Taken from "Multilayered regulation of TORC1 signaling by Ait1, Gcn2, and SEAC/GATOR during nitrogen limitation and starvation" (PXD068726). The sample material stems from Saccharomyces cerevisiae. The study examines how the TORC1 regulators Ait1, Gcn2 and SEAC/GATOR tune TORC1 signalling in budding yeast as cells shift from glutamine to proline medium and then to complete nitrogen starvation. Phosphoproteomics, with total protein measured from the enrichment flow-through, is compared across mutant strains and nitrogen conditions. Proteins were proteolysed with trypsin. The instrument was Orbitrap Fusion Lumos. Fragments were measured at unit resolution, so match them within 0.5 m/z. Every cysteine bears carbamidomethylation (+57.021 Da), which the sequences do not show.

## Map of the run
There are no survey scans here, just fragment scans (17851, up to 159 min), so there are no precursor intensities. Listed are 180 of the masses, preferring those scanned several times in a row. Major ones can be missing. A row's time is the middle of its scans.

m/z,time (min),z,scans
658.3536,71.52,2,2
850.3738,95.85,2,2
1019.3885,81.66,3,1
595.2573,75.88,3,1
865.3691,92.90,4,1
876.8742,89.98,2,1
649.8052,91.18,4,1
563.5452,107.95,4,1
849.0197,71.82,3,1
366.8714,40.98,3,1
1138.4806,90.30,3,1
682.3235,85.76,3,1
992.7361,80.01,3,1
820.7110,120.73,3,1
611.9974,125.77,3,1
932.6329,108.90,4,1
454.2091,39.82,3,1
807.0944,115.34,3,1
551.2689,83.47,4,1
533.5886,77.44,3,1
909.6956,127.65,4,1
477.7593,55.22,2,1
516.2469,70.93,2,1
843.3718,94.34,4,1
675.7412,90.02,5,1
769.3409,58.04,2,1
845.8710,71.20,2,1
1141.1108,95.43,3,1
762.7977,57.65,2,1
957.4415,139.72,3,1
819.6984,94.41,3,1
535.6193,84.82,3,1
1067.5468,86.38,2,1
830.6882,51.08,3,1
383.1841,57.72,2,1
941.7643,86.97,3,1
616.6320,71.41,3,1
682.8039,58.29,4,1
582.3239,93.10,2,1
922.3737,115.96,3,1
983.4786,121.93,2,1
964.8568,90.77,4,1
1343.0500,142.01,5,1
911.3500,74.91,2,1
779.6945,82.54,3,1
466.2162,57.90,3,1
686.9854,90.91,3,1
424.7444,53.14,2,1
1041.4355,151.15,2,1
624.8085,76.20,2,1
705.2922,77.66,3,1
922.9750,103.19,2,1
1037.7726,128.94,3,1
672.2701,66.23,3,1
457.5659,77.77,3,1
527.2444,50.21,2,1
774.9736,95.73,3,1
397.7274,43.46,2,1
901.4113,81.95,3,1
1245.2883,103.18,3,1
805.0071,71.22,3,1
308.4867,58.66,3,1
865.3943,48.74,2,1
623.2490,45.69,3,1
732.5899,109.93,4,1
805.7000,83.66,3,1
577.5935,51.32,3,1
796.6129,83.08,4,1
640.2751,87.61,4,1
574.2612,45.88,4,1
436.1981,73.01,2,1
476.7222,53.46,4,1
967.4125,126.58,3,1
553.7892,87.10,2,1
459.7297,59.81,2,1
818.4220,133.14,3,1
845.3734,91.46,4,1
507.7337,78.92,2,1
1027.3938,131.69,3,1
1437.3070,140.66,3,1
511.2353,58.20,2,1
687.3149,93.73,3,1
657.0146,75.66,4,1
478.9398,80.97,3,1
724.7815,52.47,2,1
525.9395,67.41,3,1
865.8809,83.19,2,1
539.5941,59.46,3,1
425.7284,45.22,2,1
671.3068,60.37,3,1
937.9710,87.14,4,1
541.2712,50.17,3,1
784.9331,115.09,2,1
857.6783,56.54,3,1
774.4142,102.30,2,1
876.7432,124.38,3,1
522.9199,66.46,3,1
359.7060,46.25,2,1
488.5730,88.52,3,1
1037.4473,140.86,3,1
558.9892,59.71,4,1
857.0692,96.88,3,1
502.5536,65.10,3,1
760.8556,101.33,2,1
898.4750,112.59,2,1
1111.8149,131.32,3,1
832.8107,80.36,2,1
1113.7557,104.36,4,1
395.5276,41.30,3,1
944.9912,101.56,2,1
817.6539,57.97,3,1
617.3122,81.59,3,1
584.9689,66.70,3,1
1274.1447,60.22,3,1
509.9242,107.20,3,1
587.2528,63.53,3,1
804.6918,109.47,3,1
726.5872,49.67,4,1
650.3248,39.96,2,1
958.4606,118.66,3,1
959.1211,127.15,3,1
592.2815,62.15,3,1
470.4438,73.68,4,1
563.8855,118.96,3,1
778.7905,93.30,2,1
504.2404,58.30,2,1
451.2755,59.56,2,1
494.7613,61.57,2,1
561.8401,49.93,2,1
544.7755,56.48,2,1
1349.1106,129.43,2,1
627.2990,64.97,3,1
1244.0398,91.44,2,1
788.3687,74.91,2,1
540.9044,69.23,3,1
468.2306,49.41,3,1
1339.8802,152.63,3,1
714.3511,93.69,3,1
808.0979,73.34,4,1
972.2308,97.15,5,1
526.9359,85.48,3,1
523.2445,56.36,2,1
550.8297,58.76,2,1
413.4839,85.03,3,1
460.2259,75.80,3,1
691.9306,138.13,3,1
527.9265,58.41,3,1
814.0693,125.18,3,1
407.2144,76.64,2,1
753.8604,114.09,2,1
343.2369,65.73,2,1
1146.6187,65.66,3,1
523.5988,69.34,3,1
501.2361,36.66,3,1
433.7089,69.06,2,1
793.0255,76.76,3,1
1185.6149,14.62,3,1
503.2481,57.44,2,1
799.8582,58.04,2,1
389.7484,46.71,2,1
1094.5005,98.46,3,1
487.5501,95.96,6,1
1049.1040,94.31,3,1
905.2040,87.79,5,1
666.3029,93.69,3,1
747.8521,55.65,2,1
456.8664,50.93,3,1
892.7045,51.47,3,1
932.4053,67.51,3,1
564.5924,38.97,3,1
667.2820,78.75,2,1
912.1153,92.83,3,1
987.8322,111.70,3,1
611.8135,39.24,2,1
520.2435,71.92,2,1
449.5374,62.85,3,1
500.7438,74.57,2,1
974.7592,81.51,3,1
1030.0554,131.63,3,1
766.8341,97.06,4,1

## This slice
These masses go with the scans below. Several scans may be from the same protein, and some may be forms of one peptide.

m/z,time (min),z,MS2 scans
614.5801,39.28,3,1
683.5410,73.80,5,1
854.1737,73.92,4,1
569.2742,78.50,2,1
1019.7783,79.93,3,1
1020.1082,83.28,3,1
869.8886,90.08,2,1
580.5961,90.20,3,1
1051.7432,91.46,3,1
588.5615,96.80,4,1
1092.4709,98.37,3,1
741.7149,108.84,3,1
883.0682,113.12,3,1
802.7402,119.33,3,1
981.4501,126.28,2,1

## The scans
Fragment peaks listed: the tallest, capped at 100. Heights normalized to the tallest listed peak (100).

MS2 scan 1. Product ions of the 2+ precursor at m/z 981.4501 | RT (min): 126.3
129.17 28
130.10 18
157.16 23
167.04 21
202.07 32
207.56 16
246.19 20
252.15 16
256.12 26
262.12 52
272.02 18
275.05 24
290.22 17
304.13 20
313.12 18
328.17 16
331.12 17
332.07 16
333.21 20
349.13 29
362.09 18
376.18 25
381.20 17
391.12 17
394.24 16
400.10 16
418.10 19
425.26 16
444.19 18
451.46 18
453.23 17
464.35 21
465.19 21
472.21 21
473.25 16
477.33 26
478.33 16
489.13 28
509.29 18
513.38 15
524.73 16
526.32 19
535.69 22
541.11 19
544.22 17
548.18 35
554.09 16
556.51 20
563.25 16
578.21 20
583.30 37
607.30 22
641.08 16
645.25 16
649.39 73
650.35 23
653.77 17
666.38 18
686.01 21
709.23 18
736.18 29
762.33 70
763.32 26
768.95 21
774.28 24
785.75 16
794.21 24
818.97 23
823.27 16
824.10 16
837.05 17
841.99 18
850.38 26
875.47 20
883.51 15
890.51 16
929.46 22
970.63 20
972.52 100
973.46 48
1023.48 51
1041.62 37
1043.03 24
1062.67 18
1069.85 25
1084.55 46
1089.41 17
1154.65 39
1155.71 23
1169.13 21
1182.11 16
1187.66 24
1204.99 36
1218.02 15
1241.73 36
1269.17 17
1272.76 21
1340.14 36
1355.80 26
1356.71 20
Proposed peptides:
- NSFCNSLS(ph)PILTATNSR, probability 0.98
Marked peaks: 262.12: y2, 376.18: y3, 477.33: y4, 548.18: y5, 649.39: y6, 762.33: y7, 875.47: y8, 202.07: b2, 349.13: b3, 509.29: b4, 823.27: b7, 157.16: y1-H2O, 1041.62: y10-H3PO4, 1154.65: y11-H3PO4, 1241.73: y12-H3PO4, 1355.80: y13-H3PO4, 331.12: b3-H2O, 650.35: y6+i, 763.32: y7+i, 1155.71: y11-H3PO4+i, 1356.71: y13-H3PO4+i

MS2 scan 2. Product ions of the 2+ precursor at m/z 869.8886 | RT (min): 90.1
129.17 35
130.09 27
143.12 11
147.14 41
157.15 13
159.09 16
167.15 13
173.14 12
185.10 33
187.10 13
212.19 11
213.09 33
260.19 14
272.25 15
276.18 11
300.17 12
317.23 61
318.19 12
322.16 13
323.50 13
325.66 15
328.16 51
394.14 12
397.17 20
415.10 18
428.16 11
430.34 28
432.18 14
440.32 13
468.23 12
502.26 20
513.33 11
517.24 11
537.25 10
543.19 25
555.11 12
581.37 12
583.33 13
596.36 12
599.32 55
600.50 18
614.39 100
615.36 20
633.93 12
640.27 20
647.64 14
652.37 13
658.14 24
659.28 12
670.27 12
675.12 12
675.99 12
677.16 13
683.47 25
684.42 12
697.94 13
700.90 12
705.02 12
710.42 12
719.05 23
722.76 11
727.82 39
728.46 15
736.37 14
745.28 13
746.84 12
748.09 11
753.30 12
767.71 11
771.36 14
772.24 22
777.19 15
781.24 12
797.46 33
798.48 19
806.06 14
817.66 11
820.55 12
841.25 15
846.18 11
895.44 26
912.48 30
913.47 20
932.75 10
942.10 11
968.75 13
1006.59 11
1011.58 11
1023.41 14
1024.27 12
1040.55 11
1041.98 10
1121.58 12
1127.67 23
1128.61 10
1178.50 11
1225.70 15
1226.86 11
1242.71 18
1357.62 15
Proposed peptides:
- VSPDDSQDNS(ph)PSLGIK, probability 0.99
Marked peaks: 147.14: y1, 260.19: y2, 317.23: y3, 430.34: y4, 517.24: y5, 614.39: y6, 895.44: y8, 1225.70: y11, 820.55: y15^2, 187.10: b2, 129.17: y1-H2O, 300.17: y3-NH3, 596.36: y6-H2O, 683.47: y7-H3PO4, 797.46: y8-H3PO4, 912.48: y9-H3PO4, 1040.55: y10-H3PO4, 1127.67: y11-H3PO4, 1357.62: y13-H3PO4, 727.82: y14-H3PO4^2, 583.33: b6-H2O, 159.09: a2, 615.36: y6+i, 684.42: y7-H3PO4+i, 798.48: y8-H3PO4+i, 913.47: y9-H3PO4+i, 1128.61: y11-H3PO4+i, 1226.86: y11+i

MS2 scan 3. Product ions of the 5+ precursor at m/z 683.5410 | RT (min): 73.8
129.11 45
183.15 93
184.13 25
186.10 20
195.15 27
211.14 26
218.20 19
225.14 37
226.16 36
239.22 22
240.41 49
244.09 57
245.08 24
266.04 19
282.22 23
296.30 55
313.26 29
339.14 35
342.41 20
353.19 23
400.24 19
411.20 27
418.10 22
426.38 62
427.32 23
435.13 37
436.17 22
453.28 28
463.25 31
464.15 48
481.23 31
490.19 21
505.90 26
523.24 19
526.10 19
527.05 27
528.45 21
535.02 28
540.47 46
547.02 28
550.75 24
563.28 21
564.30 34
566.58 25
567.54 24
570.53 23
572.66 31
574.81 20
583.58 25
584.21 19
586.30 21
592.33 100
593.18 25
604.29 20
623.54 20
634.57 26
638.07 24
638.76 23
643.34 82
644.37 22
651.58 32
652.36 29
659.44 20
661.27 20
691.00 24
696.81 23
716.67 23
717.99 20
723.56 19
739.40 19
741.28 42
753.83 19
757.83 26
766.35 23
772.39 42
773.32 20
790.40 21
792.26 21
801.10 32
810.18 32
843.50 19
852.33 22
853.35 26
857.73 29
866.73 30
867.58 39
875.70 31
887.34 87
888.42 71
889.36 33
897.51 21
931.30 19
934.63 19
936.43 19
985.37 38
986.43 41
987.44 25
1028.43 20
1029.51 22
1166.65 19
Proposed peptides:
- QQSHQPQVLHHQTSLKPIQNVDEGCIS(ph)PK, probability 0.99
Marked peaks: 244.09: y2, 411.20: y3, 741.28: y6, 985.37: y8, 481.23: b4, 875.70: b15^2, 313.26: y3-H3PO4, 426.38: y4-H3PO4, 586.30: y5-H3PO4, 643.34: y6-H3PO4, 772.39: y7-H3PO4, 852.33: y7-H2O, 887.34: y8-H3PO4, 986.43: y9-H3PO4, 934.63: y17-H3PO4^2, 1028.43: b9-H2O, 1029.51: b9-NH3, 129.11: y1-H2O or b2^2, 592.33: b10^2 or b5-NH3, 427.32: y4-H3PO4+i, 644.37: y6-H3PO4+i, 773.32: y7-H3PO4+i, 987.44: y9-H3PO4+i

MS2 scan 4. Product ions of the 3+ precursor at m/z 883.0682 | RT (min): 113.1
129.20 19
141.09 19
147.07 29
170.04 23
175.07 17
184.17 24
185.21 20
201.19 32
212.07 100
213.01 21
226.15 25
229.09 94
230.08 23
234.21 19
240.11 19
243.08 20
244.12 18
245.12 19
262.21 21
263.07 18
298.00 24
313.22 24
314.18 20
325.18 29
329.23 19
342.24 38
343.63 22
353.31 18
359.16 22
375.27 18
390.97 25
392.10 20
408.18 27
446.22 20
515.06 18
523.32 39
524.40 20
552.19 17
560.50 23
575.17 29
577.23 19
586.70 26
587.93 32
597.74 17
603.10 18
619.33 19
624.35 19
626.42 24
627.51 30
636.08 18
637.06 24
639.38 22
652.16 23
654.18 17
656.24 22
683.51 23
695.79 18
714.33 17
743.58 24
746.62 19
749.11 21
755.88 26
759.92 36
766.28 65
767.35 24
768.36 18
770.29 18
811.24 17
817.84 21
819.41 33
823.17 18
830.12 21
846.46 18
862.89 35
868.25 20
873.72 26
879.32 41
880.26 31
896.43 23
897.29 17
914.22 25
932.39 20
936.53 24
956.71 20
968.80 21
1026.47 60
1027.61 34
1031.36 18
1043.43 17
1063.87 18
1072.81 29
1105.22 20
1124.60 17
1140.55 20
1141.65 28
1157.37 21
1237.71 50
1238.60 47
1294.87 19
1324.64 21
Proposed peptides:
- NNINNSTKDELS(ph)PNFLNEDNFK, probability 0.40
- NNINNS(ph)TKDELSPNFLNEDNFK, probability 0.35
- NNINNST(ph)KDELSPNFLNEDNFK, probability 0.20
Marked peaks (first sequence): 147.07: y1, 408.18: y3, 523.32: y4, 652.16: y5, 766.28: y6, 879.32: y7, 1026.47: y8, 1140.55: y9, 1237.71: y10, 229.09: b2, 342.24: b3, 811.24: b14^2, 896.43: y15-H3PO4^2, 212.07: b2-NH3, 325.18: b3-NH3, 201.19: a2, 767.35: y6+i, 1027.61: y8+i, 1238.60: y10+i

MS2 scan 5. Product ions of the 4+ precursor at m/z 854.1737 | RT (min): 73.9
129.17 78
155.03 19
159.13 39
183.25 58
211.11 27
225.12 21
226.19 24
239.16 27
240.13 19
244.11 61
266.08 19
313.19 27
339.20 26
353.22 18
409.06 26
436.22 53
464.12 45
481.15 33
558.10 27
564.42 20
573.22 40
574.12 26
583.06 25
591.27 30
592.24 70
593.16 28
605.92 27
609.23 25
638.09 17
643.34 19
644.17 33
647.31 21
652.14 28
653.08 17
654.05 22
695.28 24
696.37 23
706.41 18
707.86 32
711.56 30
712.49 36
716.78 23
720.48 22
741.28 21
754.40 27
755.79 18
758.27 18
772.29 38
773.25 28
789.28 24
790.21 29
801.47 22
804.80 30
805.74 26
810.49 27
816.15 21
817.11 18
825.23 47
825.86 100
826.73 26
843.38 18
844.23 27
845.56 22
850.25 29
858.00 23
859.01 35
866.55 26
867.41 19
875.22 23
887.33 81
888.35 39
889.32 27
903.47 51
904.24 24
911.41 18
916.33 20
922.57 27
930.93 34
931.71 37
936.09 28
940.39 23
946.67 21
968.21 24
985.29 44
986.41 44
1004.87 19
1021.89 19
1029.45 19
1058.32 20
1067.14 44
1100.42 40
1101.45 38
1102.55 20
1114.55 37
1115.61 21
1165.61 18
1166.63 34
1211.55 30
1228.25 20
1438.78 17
Same neutral mass as scan 3, in a different charge state and at about the same time. Shared peaks include that scan's b4, y2, y6 and y8.
Proposed peptides:
- QQSHQPQVLHHQTSLKPIQNVDEGCIS(ph)PK, probability 0.99
Marked peaks: 244.11: y2, 741.28: y6, 985.29: y8, 790.21: y20^3, 936.09: y24^3, 481.15: b4, 609.23: b5, 706.41: b6, 226.19: y2-H2O, 313.19: y3-H3PO4, 643.34: y6-H3PO4, 772.29: y7-H3PO4, 887.33: y8-H3PO4, 986.41: y9-H3PO4, 1100.42: y10-H3PO4, 1438.78: y13-H3PO4, 1067.14: y19-H3PO4^2, 239.16: b2-H2O, 591.27: b5-H2O, 916.33: b8-NH3, 1029.45: b9-NH3, 866.55: b15-H2O^2, 129.17: y1-H2O or b2^2, 592.24: b10^2 or b5-NH3, 903.47: y23^3 or y24-H3PO4^3, 1165.61: b20^2 or b10-H2O, 888.35: y8-H3PO4+i

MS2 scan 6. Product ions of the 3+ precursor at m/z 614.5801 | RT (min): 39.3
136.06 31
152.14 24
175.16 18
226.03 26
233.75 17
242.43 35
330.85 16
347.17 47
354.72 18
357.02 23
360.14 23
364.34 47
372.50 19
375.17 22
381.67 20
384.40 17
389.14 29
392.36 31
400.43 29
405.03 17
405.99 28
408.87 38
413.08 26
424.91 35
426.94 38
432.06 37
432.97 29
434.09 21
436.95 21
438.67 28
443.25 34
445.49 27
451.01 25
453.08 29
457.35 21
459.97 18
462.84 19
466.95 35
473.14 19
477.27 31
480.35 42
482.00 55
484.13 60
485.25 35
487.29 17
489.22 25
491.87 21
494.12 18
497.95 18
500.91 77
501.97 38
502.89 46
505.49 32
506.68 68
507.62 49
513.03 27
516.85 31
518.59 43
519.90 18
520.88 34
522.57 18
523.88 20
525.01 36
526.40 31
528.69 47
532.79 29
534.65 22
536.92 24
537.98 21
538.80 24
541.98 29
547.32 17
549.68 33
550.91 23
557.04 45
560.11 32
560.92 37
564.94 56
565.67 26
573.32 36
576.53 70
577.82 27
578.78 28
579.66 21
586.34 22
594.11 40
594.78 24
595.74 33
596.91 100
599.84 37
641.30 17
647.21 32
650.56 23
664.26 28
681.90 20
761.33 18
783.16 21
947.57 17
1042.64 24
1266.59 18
Proposed peptides:
- STTHES(ph)DNENYHTAR, probability 0.45
- S(ph)TTHESDNENYHTAR, probability 0.20
- ST(ph)THESDNENYHTAR, probability 0.20
- STT(ph)HESDNENYHTAR, probability 0.20
Marked peaks (first sequence): 175.16: y1, 347.17: y3, 484.13: y4, 647.21: y5, 761.33: y6, 445.49: y7^2, 502.89: y8^2, 560.11: y9^2, 426.94: b4, 594.78: y10-H3PO4^2, 136.06: imm. Y

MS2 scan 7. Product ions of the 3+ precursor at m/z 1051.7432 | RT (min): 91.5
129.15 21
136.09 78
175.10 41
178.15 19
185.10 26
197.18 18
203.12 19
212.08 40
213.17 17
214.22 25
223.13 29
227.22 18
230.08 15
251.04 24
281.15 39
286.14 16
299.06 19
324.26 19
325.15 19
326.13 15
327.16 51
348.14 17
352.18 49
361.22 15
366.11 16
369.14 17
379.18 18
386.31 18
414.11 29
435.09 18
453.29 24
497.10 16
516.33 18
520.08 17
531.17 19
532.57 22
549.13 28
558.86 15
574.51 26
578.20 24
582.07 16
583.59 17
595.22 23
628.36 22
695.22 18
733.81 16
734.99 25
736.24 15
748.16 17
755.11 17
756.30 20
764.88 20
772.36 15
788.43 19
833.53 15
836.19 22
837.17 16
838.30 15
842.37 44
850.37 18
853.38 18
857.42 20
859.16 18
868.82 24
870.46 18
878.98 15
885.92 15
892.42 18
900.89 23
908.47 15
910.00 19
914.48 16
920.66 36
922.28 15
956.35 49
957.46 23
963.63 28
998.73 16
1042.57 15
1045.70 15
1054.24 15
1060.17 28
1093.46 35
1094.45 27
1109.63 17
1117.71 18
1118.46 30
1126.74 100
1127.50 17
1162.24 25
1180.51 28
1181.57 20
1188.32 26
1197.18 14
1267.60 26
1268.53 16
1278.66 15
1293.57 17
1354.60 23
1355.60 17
Proposed peptides:
- YSDS(ph)PNSAPNDSYFSSSSSHNSCSFGER, probability 0.50
- YSDSPNS(ph)APNDSYFSSSSSHNSCSFGER, probability 0.40
Marked peaks (first sequence): 175.10: y1, 361.22: y3, 595.22: y5, 842.37: y7, 956.35: y8, 1093.46: y9, 1180.51: y10, 1267.60: y11, 1354.60: y12, 963.63: y17^2, 1126.74: y20^2, 1162.24: y21^2, 251.04: b2, 366.11: b3, 286.14: y2-H2O, 348.14: b3-H2O, 435.09: b4-H3PO4, 223.13: a2, 136.09: imm. Y, 957.46: y8+i, 1094.45: y9+i, 1181.57: y10+i, 1268.53: y11+i, 1355.60: y12+i

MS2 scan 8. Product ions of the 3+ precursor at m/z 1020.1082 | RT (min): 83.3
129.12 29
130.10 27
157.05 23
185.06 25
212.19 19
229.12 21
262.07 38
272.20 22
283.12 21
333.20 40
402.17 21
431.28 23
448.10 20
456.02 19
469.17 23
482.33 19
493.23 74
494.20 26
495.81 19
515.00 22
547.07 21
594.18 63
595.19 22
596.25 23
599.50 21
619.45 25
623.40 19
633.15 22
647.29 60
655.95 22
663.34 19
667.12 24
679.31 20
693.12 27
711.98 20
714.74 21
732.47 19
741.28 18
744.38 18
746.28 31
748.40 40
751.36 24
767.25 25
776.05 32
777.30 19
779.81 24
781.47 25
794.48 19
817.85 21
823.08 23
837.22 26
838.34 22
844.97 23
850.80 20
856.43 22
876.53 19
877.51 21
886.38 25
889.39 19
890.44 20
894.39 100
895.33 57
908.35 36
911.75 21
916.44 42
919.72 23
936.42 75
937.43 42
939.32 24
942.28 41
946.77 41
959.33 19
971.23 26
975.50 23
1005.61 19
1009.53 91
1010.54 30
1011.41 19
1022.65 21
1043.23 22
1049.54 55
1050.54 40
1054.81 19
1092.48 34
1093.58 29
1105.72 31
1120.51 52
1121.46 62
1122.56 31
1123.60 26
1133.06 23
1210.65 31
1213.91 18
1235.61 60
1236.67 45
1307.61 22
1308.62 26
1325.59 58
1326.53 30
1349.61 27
Proposed peptides:
- IFRDDECLADNNNGVDSNN(deam)GGSVTCADK, probability 0.85
- something unlisted, probability 0.15
Marked peaks: 262.07: y2, 333.20: y3, 493.23: y4, 594.18: y5, 894.39: y9, 1009.53: y10, 1210.65: y12, 1325.59: y13, 663.34: y13^2, 741.28: y15^2, 1005.61: y20^2, 647.29: b5, 936.42: b7, 1049.54: b8, 1120.51: b9, 1235.61: b10, 1349.61: b11, 817.85: b14^2, 129.12: y1-H2O, 732.47: b12^2 or y15-H2O^2, 494.20: y4+i, 595.19: y5+i, 895.33: y9+i, 937.43: b7+i, 1010.54: y10+i, 1050.54: b8+i, 1236.67: b10+i, 1326.53: y13+i

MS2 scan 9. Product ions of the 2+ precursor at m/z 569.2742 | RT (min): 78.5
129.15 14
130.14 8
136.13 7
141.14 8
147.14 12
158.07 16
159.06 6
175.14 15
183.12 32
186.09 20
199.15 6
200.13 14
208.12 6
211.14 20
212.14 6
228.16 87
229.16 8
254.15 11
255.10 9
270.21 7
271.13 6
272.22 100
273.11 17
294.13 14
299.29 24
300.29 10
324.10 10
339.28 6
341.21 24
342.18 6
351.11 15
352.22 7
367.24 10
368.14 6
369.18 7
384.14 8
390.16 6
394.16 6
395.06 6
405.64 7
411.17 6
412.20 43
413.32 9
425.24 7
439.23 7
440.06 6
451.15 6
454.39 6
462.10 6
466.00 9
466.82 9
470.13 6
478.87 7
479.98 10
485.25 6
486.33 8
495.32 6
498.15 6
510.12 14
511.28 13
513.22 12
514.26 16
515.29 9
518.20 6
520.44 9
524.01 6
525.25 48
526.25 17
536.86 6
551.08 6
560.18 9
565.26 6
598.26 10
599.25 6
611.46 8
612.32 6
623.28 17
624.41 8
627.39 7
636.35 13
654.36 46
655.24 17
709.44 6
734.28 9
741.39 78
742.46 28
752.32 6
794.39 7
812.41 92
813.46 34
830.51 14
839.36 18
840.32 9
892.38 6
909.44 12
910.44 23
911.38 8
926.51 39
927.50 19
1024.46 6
Proposed peptides:
- INASELAS(ph)PR, probability 0.99
Marked peaks: 175.14: y1, 272.22: y2, 439.23: y3, 510.12: y4, 623.28: y5, 752.32: y6, 839.36: y7, 910.44: y8, 1024.46: y9, 228.16: b2, 299.29: b3, 158.07: y1-NH3, 254.15: y2-H2O, 341.21: y3-H3PO4, 412.20: y4-H3PO4, 525.25: y5-H3PO4, 654.36: y6-H3PO4, 741.39: y7-H3PO4, 812.41: y8-H3PO4, 892.38: y8-H2O, 926.51: y9-H3PO4, 211.14: b2-NH3, 369.18: b4-NH3, 498.15: b5-NH3, 200.13: a2, 520.44: precursor-H3PO4^2, 560.18: precursor-H2O^2, 413.32: y4-H3PO4+i, 526.25: y5-H3PO4+i, 624.41: y5+i, 655.24: y6-H3PO4+i, 742.46: y7-H3PO4+i, 813.46: y8-H3PO4+i, 840.32: y7+i, 911.38: y8+i, 927.50: y9-H3PO4+i

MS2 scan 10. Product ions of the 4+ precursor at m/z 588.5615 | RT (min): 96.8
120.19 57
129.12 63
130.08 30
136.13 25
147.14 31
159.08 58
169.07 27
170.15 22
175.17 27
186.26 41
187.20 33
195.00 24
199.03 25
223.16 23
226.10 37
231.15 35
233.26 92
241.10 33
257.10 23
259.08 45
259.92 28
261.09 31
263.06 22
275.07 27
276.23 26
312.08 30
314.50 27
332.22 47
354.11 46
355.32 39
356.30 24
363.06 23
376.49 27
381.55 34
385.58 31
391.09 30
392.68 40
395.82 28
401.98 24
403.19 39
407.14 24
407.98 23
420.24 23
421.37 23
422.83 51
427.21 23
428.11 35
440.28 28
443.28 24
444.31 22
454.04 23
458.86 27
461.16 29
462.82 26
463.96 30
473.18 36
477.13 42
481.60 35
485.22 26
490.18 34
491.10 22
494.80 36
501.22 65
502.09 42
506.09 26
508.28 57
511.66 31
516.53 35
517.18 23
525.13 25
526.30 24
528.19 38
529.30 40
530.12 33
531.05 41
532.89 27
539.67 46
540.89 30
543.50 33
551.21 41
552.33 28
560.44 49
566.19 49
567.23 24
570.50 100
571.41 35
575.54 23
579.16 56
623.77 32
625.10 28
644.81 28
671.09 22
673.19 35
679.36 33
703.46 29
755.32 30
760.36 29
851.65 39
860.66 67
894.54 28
Proposed peptides:
- EEIFIANEGVHTGQFIYAGKK, probability 0.99
Marked peaks: 147.14: y1, 275.07: y2, 332.22: y3, 403.19: y4, 566.19: y5, 679.36: y6, 860.66: y16^2, 259.08: b2, 671.09: b12^2, 231.15: a2, 703.46: y13^2 or b6, 120.19: imm. F, 136.13: imm. Y, 567.23: y5+i

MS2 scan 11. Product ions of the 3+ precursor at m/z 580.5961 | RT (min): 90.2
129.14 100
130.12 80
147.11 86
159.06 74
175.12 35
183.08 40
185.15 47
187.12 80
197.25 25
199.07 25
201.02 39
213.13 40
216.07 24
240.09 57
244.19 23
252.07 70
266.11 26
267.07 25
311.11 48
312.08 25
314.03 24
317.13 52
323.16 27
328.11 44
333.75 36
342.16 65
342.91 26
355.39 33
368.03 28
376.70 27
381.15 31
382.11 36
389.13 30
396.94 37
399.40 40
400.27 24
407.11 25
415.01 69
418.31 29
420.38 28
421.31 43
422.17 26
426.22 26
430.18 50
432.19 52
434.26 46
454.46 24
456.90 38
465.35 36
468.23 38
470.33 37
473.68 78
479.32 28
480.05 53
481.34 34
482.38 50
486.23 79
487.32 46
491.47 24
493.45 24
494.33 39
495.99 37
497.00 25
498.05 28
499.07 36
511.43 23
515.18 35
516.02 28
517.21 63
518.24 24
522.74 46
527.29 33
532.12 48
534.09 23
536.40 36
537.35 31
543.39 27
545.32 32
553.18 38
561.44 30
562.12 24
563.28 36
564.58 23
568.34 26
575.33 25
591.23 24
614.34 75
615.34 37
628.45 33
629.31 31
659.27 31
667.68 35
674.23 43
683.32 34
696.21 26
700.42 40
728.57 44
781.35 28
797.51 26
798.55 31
Proposed peptides:
- VSPDDSQDNS(ph)PSLGIK with an M+1 precursor, probability 0.95
Marked peaks: 147.11: y1, 317.13: y3, 430.18: y4, 517.21: y5, 614.34: y6, 781.35: y7, 728.57: y13^2, 187.12: b2, 563.28: b10^2, 266.11: b3-H2O, 518.24: y5+i, 615.34: y6+i

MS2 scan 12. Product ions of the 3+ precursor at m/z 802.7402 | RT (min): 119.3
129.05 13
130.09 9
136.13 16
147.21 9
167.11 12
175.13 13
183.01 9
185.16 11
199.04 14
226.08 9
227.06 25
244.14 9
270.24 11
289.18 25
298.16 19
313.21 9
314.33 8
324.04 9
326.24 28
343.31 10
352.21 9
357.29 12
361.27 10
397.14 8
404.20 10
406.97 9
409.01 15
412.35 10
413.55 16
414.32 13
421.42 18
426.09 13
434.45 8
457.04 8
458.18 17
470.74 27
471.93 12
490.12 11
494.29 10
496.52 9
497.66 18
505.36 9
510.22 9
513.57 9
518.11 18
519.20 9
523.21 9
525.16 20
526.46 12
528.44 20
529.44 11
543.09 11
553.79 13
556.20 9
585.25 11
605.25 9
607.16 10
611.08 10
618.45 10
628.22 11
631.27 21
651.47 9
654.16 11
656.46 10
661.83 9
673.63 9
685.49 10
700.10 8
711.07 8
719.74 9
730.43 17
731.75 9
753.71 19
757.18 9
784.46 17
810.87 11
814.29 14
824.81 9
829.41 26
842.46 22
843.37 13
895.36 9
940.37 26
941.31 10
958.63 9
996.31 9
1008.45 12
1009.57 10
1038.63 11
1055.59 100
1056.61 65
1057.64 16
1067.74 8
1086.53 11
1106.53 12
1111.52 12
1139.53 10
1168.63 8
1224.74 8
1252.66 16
Proposed peptides:
- RSLSS(ph)SNQPSLLPEVVLNDNR with an M+1 precursor, probability 0.40
- RSLSSS(ph)NQPSLLPEVVLNDNR with an M+1 precursor, probability 0.30
- RSLS(ph)SSNQPSLLPEVVLNDNR with an M+1 precursor, probability 0.20
Marked peaks (first sequence): 175.13: y1, 289.18: y2, 404.20: y3, 518.11: y4, 631.27: y5, 730.43: y6, 829.41: y7, 1055.59: y9, 1168.63: y10, 244.14: b2, 357.29: b3, 940.37: b8, 226.08: b2-H2O, 227.06: b2-NH3, 1139.53: b11-H3PO4, 1252.66: b12-H3PO4, 941.31: b8+i, 1056.61: y9+i

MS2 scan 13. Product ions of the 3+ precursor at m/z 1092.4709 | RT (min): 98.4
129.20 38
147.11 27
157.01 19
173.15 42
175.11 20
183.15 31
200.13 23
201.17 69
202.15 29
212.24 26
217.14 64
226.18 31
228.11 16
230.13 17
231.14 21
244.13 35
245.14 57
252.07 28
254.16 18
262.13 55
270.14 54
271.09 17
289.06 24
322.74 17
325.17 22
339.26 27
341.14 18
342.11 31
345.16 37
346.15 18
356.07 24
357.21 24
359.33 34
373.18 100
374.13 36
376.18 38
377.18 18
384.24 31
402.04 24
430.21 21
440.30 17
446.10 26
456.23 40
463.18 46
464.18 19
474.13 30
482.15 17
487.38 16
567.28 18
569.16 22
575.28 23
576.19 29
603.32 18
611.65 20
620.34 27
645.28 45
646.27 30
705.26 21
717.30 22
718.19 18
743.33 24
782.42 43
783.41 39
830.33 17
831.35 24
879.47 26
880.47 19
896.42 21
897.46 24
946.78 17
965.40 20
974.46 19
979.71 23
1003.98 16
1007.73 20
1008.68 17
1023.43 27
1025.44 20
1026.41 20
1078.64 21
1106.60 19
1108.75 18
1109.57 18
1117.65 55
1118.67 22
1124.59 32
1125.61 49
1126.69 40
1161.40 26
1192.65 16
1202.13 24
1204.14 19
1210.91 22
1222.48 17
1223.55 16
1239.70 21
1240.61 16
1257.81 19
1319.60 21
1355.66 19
Proposed peptides:
- ISSNPFQTENLSSSSENDDVENHS(ph)LSNDK with an M+1 precursor, probability 0.98
Marked peaks: 147.11: y1, 262.13: y2, 376.18: y3, 463.18: y4, 576.19: y5, 743.33: y6, 1222.48: y10, 201.17: b2, 402.04: b4, 129.20: y1-H2O, 645.28: y6-H3PO4, 782.42: y7-H3PO4, 896.42: y8-H3PO4, 1124.59: y10-H3PO4, 1239.70: y11-H3PO4, 1319.60: y11-H2O, 1202.13: y22-H3PO4^2, 183.15: b2-H2O, 270.14: b3-H2O, 384.24: b4-H2O, 482.15: b5-NH3, 173.15: a2, 1025.44: y9-H3PO4 or y27^3, 464.18: y4+i, 1223.55: y10+i, 1240.61: y11-H3PO4+i

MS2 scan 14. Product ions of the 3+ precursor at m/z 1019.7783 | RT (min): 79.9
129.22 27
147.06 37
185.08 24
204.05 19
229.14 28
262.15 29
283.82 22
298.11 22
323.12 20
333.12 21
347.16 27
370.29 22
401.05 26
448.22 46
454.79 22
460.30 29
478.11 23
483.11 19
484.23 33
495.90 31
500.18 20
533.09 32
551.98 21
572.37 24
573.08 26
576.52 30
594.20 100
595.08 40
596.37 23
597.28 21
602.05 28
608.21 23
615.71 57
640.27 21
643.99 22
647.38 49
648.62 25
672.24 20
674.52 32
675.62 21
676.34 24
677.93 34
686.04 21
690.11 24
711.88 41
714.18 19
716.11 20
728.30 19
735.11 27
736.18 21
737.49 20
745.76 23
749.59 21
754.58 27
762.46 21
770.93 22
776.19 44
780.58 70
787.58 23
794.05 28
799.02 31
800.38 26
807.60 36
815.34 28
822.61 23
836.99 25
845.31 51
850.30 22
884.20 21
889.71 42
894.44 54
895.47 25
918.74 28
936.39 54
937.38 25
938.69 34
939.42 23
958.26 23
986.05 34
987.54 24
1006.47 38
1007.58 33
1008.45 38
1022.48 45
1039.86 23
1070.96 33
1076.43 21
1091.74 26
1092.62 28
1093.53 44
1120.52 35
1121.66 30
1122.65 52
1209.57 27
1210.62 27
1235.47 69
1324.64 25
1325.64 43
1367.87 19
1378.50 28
Relative to scan 8, this peptide measures about 0.99 Da lighter. The peaks in common include scan 8's b5, b7, b9, b10, y2, y3, y5 and y9.
Proposed peptides:
- IFRDDECLADNNNGVDSNNGGSVTCADK, probability 0.99
Marked peaks: 147.06: y1, 262.15: y2, 333.12: y3, 594.20: y5, 347.16: y6^2, 780.58: y7, 894.44: y9, 1008.45: y10, 1122.65: y11, 1209.57: y12, 1324.64: y13, 647.38: b5, 776.19: b6, 936.39: b7, 1120.52: b9, 1235.47: b10, 676.34: y6-NH3, 595.08: y5+i, 895.47: y9+i, 937.38: b7+i, 1121.66: b9+i

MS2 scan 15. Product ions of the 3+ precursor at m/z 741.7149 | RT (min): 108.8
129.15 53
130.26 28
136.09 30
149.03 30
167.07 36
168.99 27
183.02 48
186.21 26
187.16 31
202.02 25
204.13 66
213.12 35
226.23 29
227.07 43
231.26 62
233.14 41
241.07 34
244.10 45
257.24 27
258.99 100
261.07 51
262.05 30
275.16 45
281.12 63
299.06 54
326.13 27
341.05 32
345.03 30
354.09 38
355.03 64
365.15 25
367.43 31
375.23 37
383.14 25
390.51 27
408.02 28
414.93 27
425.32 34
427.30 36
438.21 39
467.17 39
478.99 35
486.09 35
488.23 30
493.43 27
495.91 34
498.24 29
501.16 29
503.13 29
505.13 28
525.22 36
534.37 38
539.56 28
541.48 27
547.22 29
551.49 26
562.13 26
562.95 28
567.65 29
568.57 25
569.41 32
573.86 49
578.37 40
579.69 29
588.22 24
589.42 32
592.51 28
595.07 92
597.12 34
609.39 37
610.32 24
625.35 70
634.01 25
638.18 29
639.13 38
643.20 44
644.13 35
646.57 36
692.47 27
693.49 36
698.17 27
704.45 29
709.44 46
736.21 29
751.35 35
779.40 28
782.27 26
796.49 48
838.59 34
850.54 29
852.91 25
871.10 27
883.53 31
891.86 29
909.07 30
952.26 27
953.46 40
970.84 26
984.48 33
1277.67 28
Relative to scan 10, this peptide measures about 128.09 Da lighter. Shared peaks include that scan's b2. Shifted by that mass, divided by the ion's charge: that scan's y3 to 204.13 (y2 here), y4 to 275.16 (y3 here), y5 to 438.21 (y4 here), y6 to 551.49 (y5 here), y16^2 to 796.49 (y15^2 here).
Proposed peptides:
- EEIFIANEGVHTGQFIYAGK, probability 0.99
Marked peaks: 204.13: y2, 275.16: y3, 438.21: y4, 551.49: y5, 698.17: y6, 883.53: y8, 984.48: y9, 1277.67: y12, 639.13: y12^2, 796.49: y15^2, 852.91: y16^2, 258.99: b2, 257.24: y3-H2O, 501.16: b4-H2O, 136.09: imm. Y

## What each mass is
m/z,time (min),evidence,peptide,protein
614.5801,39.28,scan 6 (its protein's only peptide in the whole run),STTHES(ph)DNENYHTAR (site uncertain),PMS1 (rests on one peptide)
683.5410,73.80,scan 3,QQSHQPQVLHHQTSLKPIQNVDEGCIS(ph)PK,KCS1
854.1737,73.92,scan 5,QQSHQPQVLHHQTSLKPIQNVDEGCIS(ph)PK,KCS1
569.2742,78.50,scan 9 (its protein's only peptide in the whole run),INASELAS(ph)PR,POG1 (rests on one peptide)
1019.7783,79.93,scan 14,IFRDDECLADNNNGVDSNNGGSVTCADK,KCS1
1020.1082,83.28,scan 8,IFRDDECLADNNNGVDSNN(deam)GGSVTCADK,KCS1
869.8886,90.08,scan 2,VSPDDSQDNS(ph)PSLGIK,LCB4
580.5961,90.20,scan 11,VSPDDSQDNS(ph)PSLGIK with an M+1 precursor,LCB4
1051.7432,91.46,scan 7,YSDS(ph)PNSAPNDSYFSSSSSHNSCSFGER (site uncertain),KCS1
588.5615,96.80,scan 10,EEIFIANEGVHTGQFIYAGKK,RPL2B
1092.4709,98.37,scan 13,ISSNPFQTENLSSSSENDDVENHS(ph)LSNDK with an M+1 precursor,LCB4
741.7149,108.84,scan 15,EEIFIANEGVHTGQFIYAGK,RPL2B
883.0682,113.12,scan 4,NNINNSTKDELS(ph)PNFLNEDNFK (site uncertain),LCB4
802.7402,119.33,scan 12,RSLSS(ph)SNQPSLLPEVVLNDNR with an M+1 precursor (site uncertain),KCS1
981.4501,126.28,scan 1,NSFCNSLS(ph)PILTATNSR,KCS1

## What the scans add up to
- Scans 1, 3, 5, 7, 8, 12 and 14: 5 peptides of Inositol hexakisphosphate kinase 1 (KCS1, Q12494). These scans cover residues 60-87, 157-185, 468-488, 499-526 and 663-679 of its 1050 residues.
- Scans 2, 4, 11 and 13: 3 peptides of Sphingoid long chain base kinase 4 (LCB4, Q12246). These scans cover residues 97-125, 149-164 and 462-483 of its 624 residues.
- Scans 10 and 15: 2 peptides of Large ribosomal subunit protein uL2B (RPL2B, P0CX46). These scans cover residues 73-93 of its 254 residues.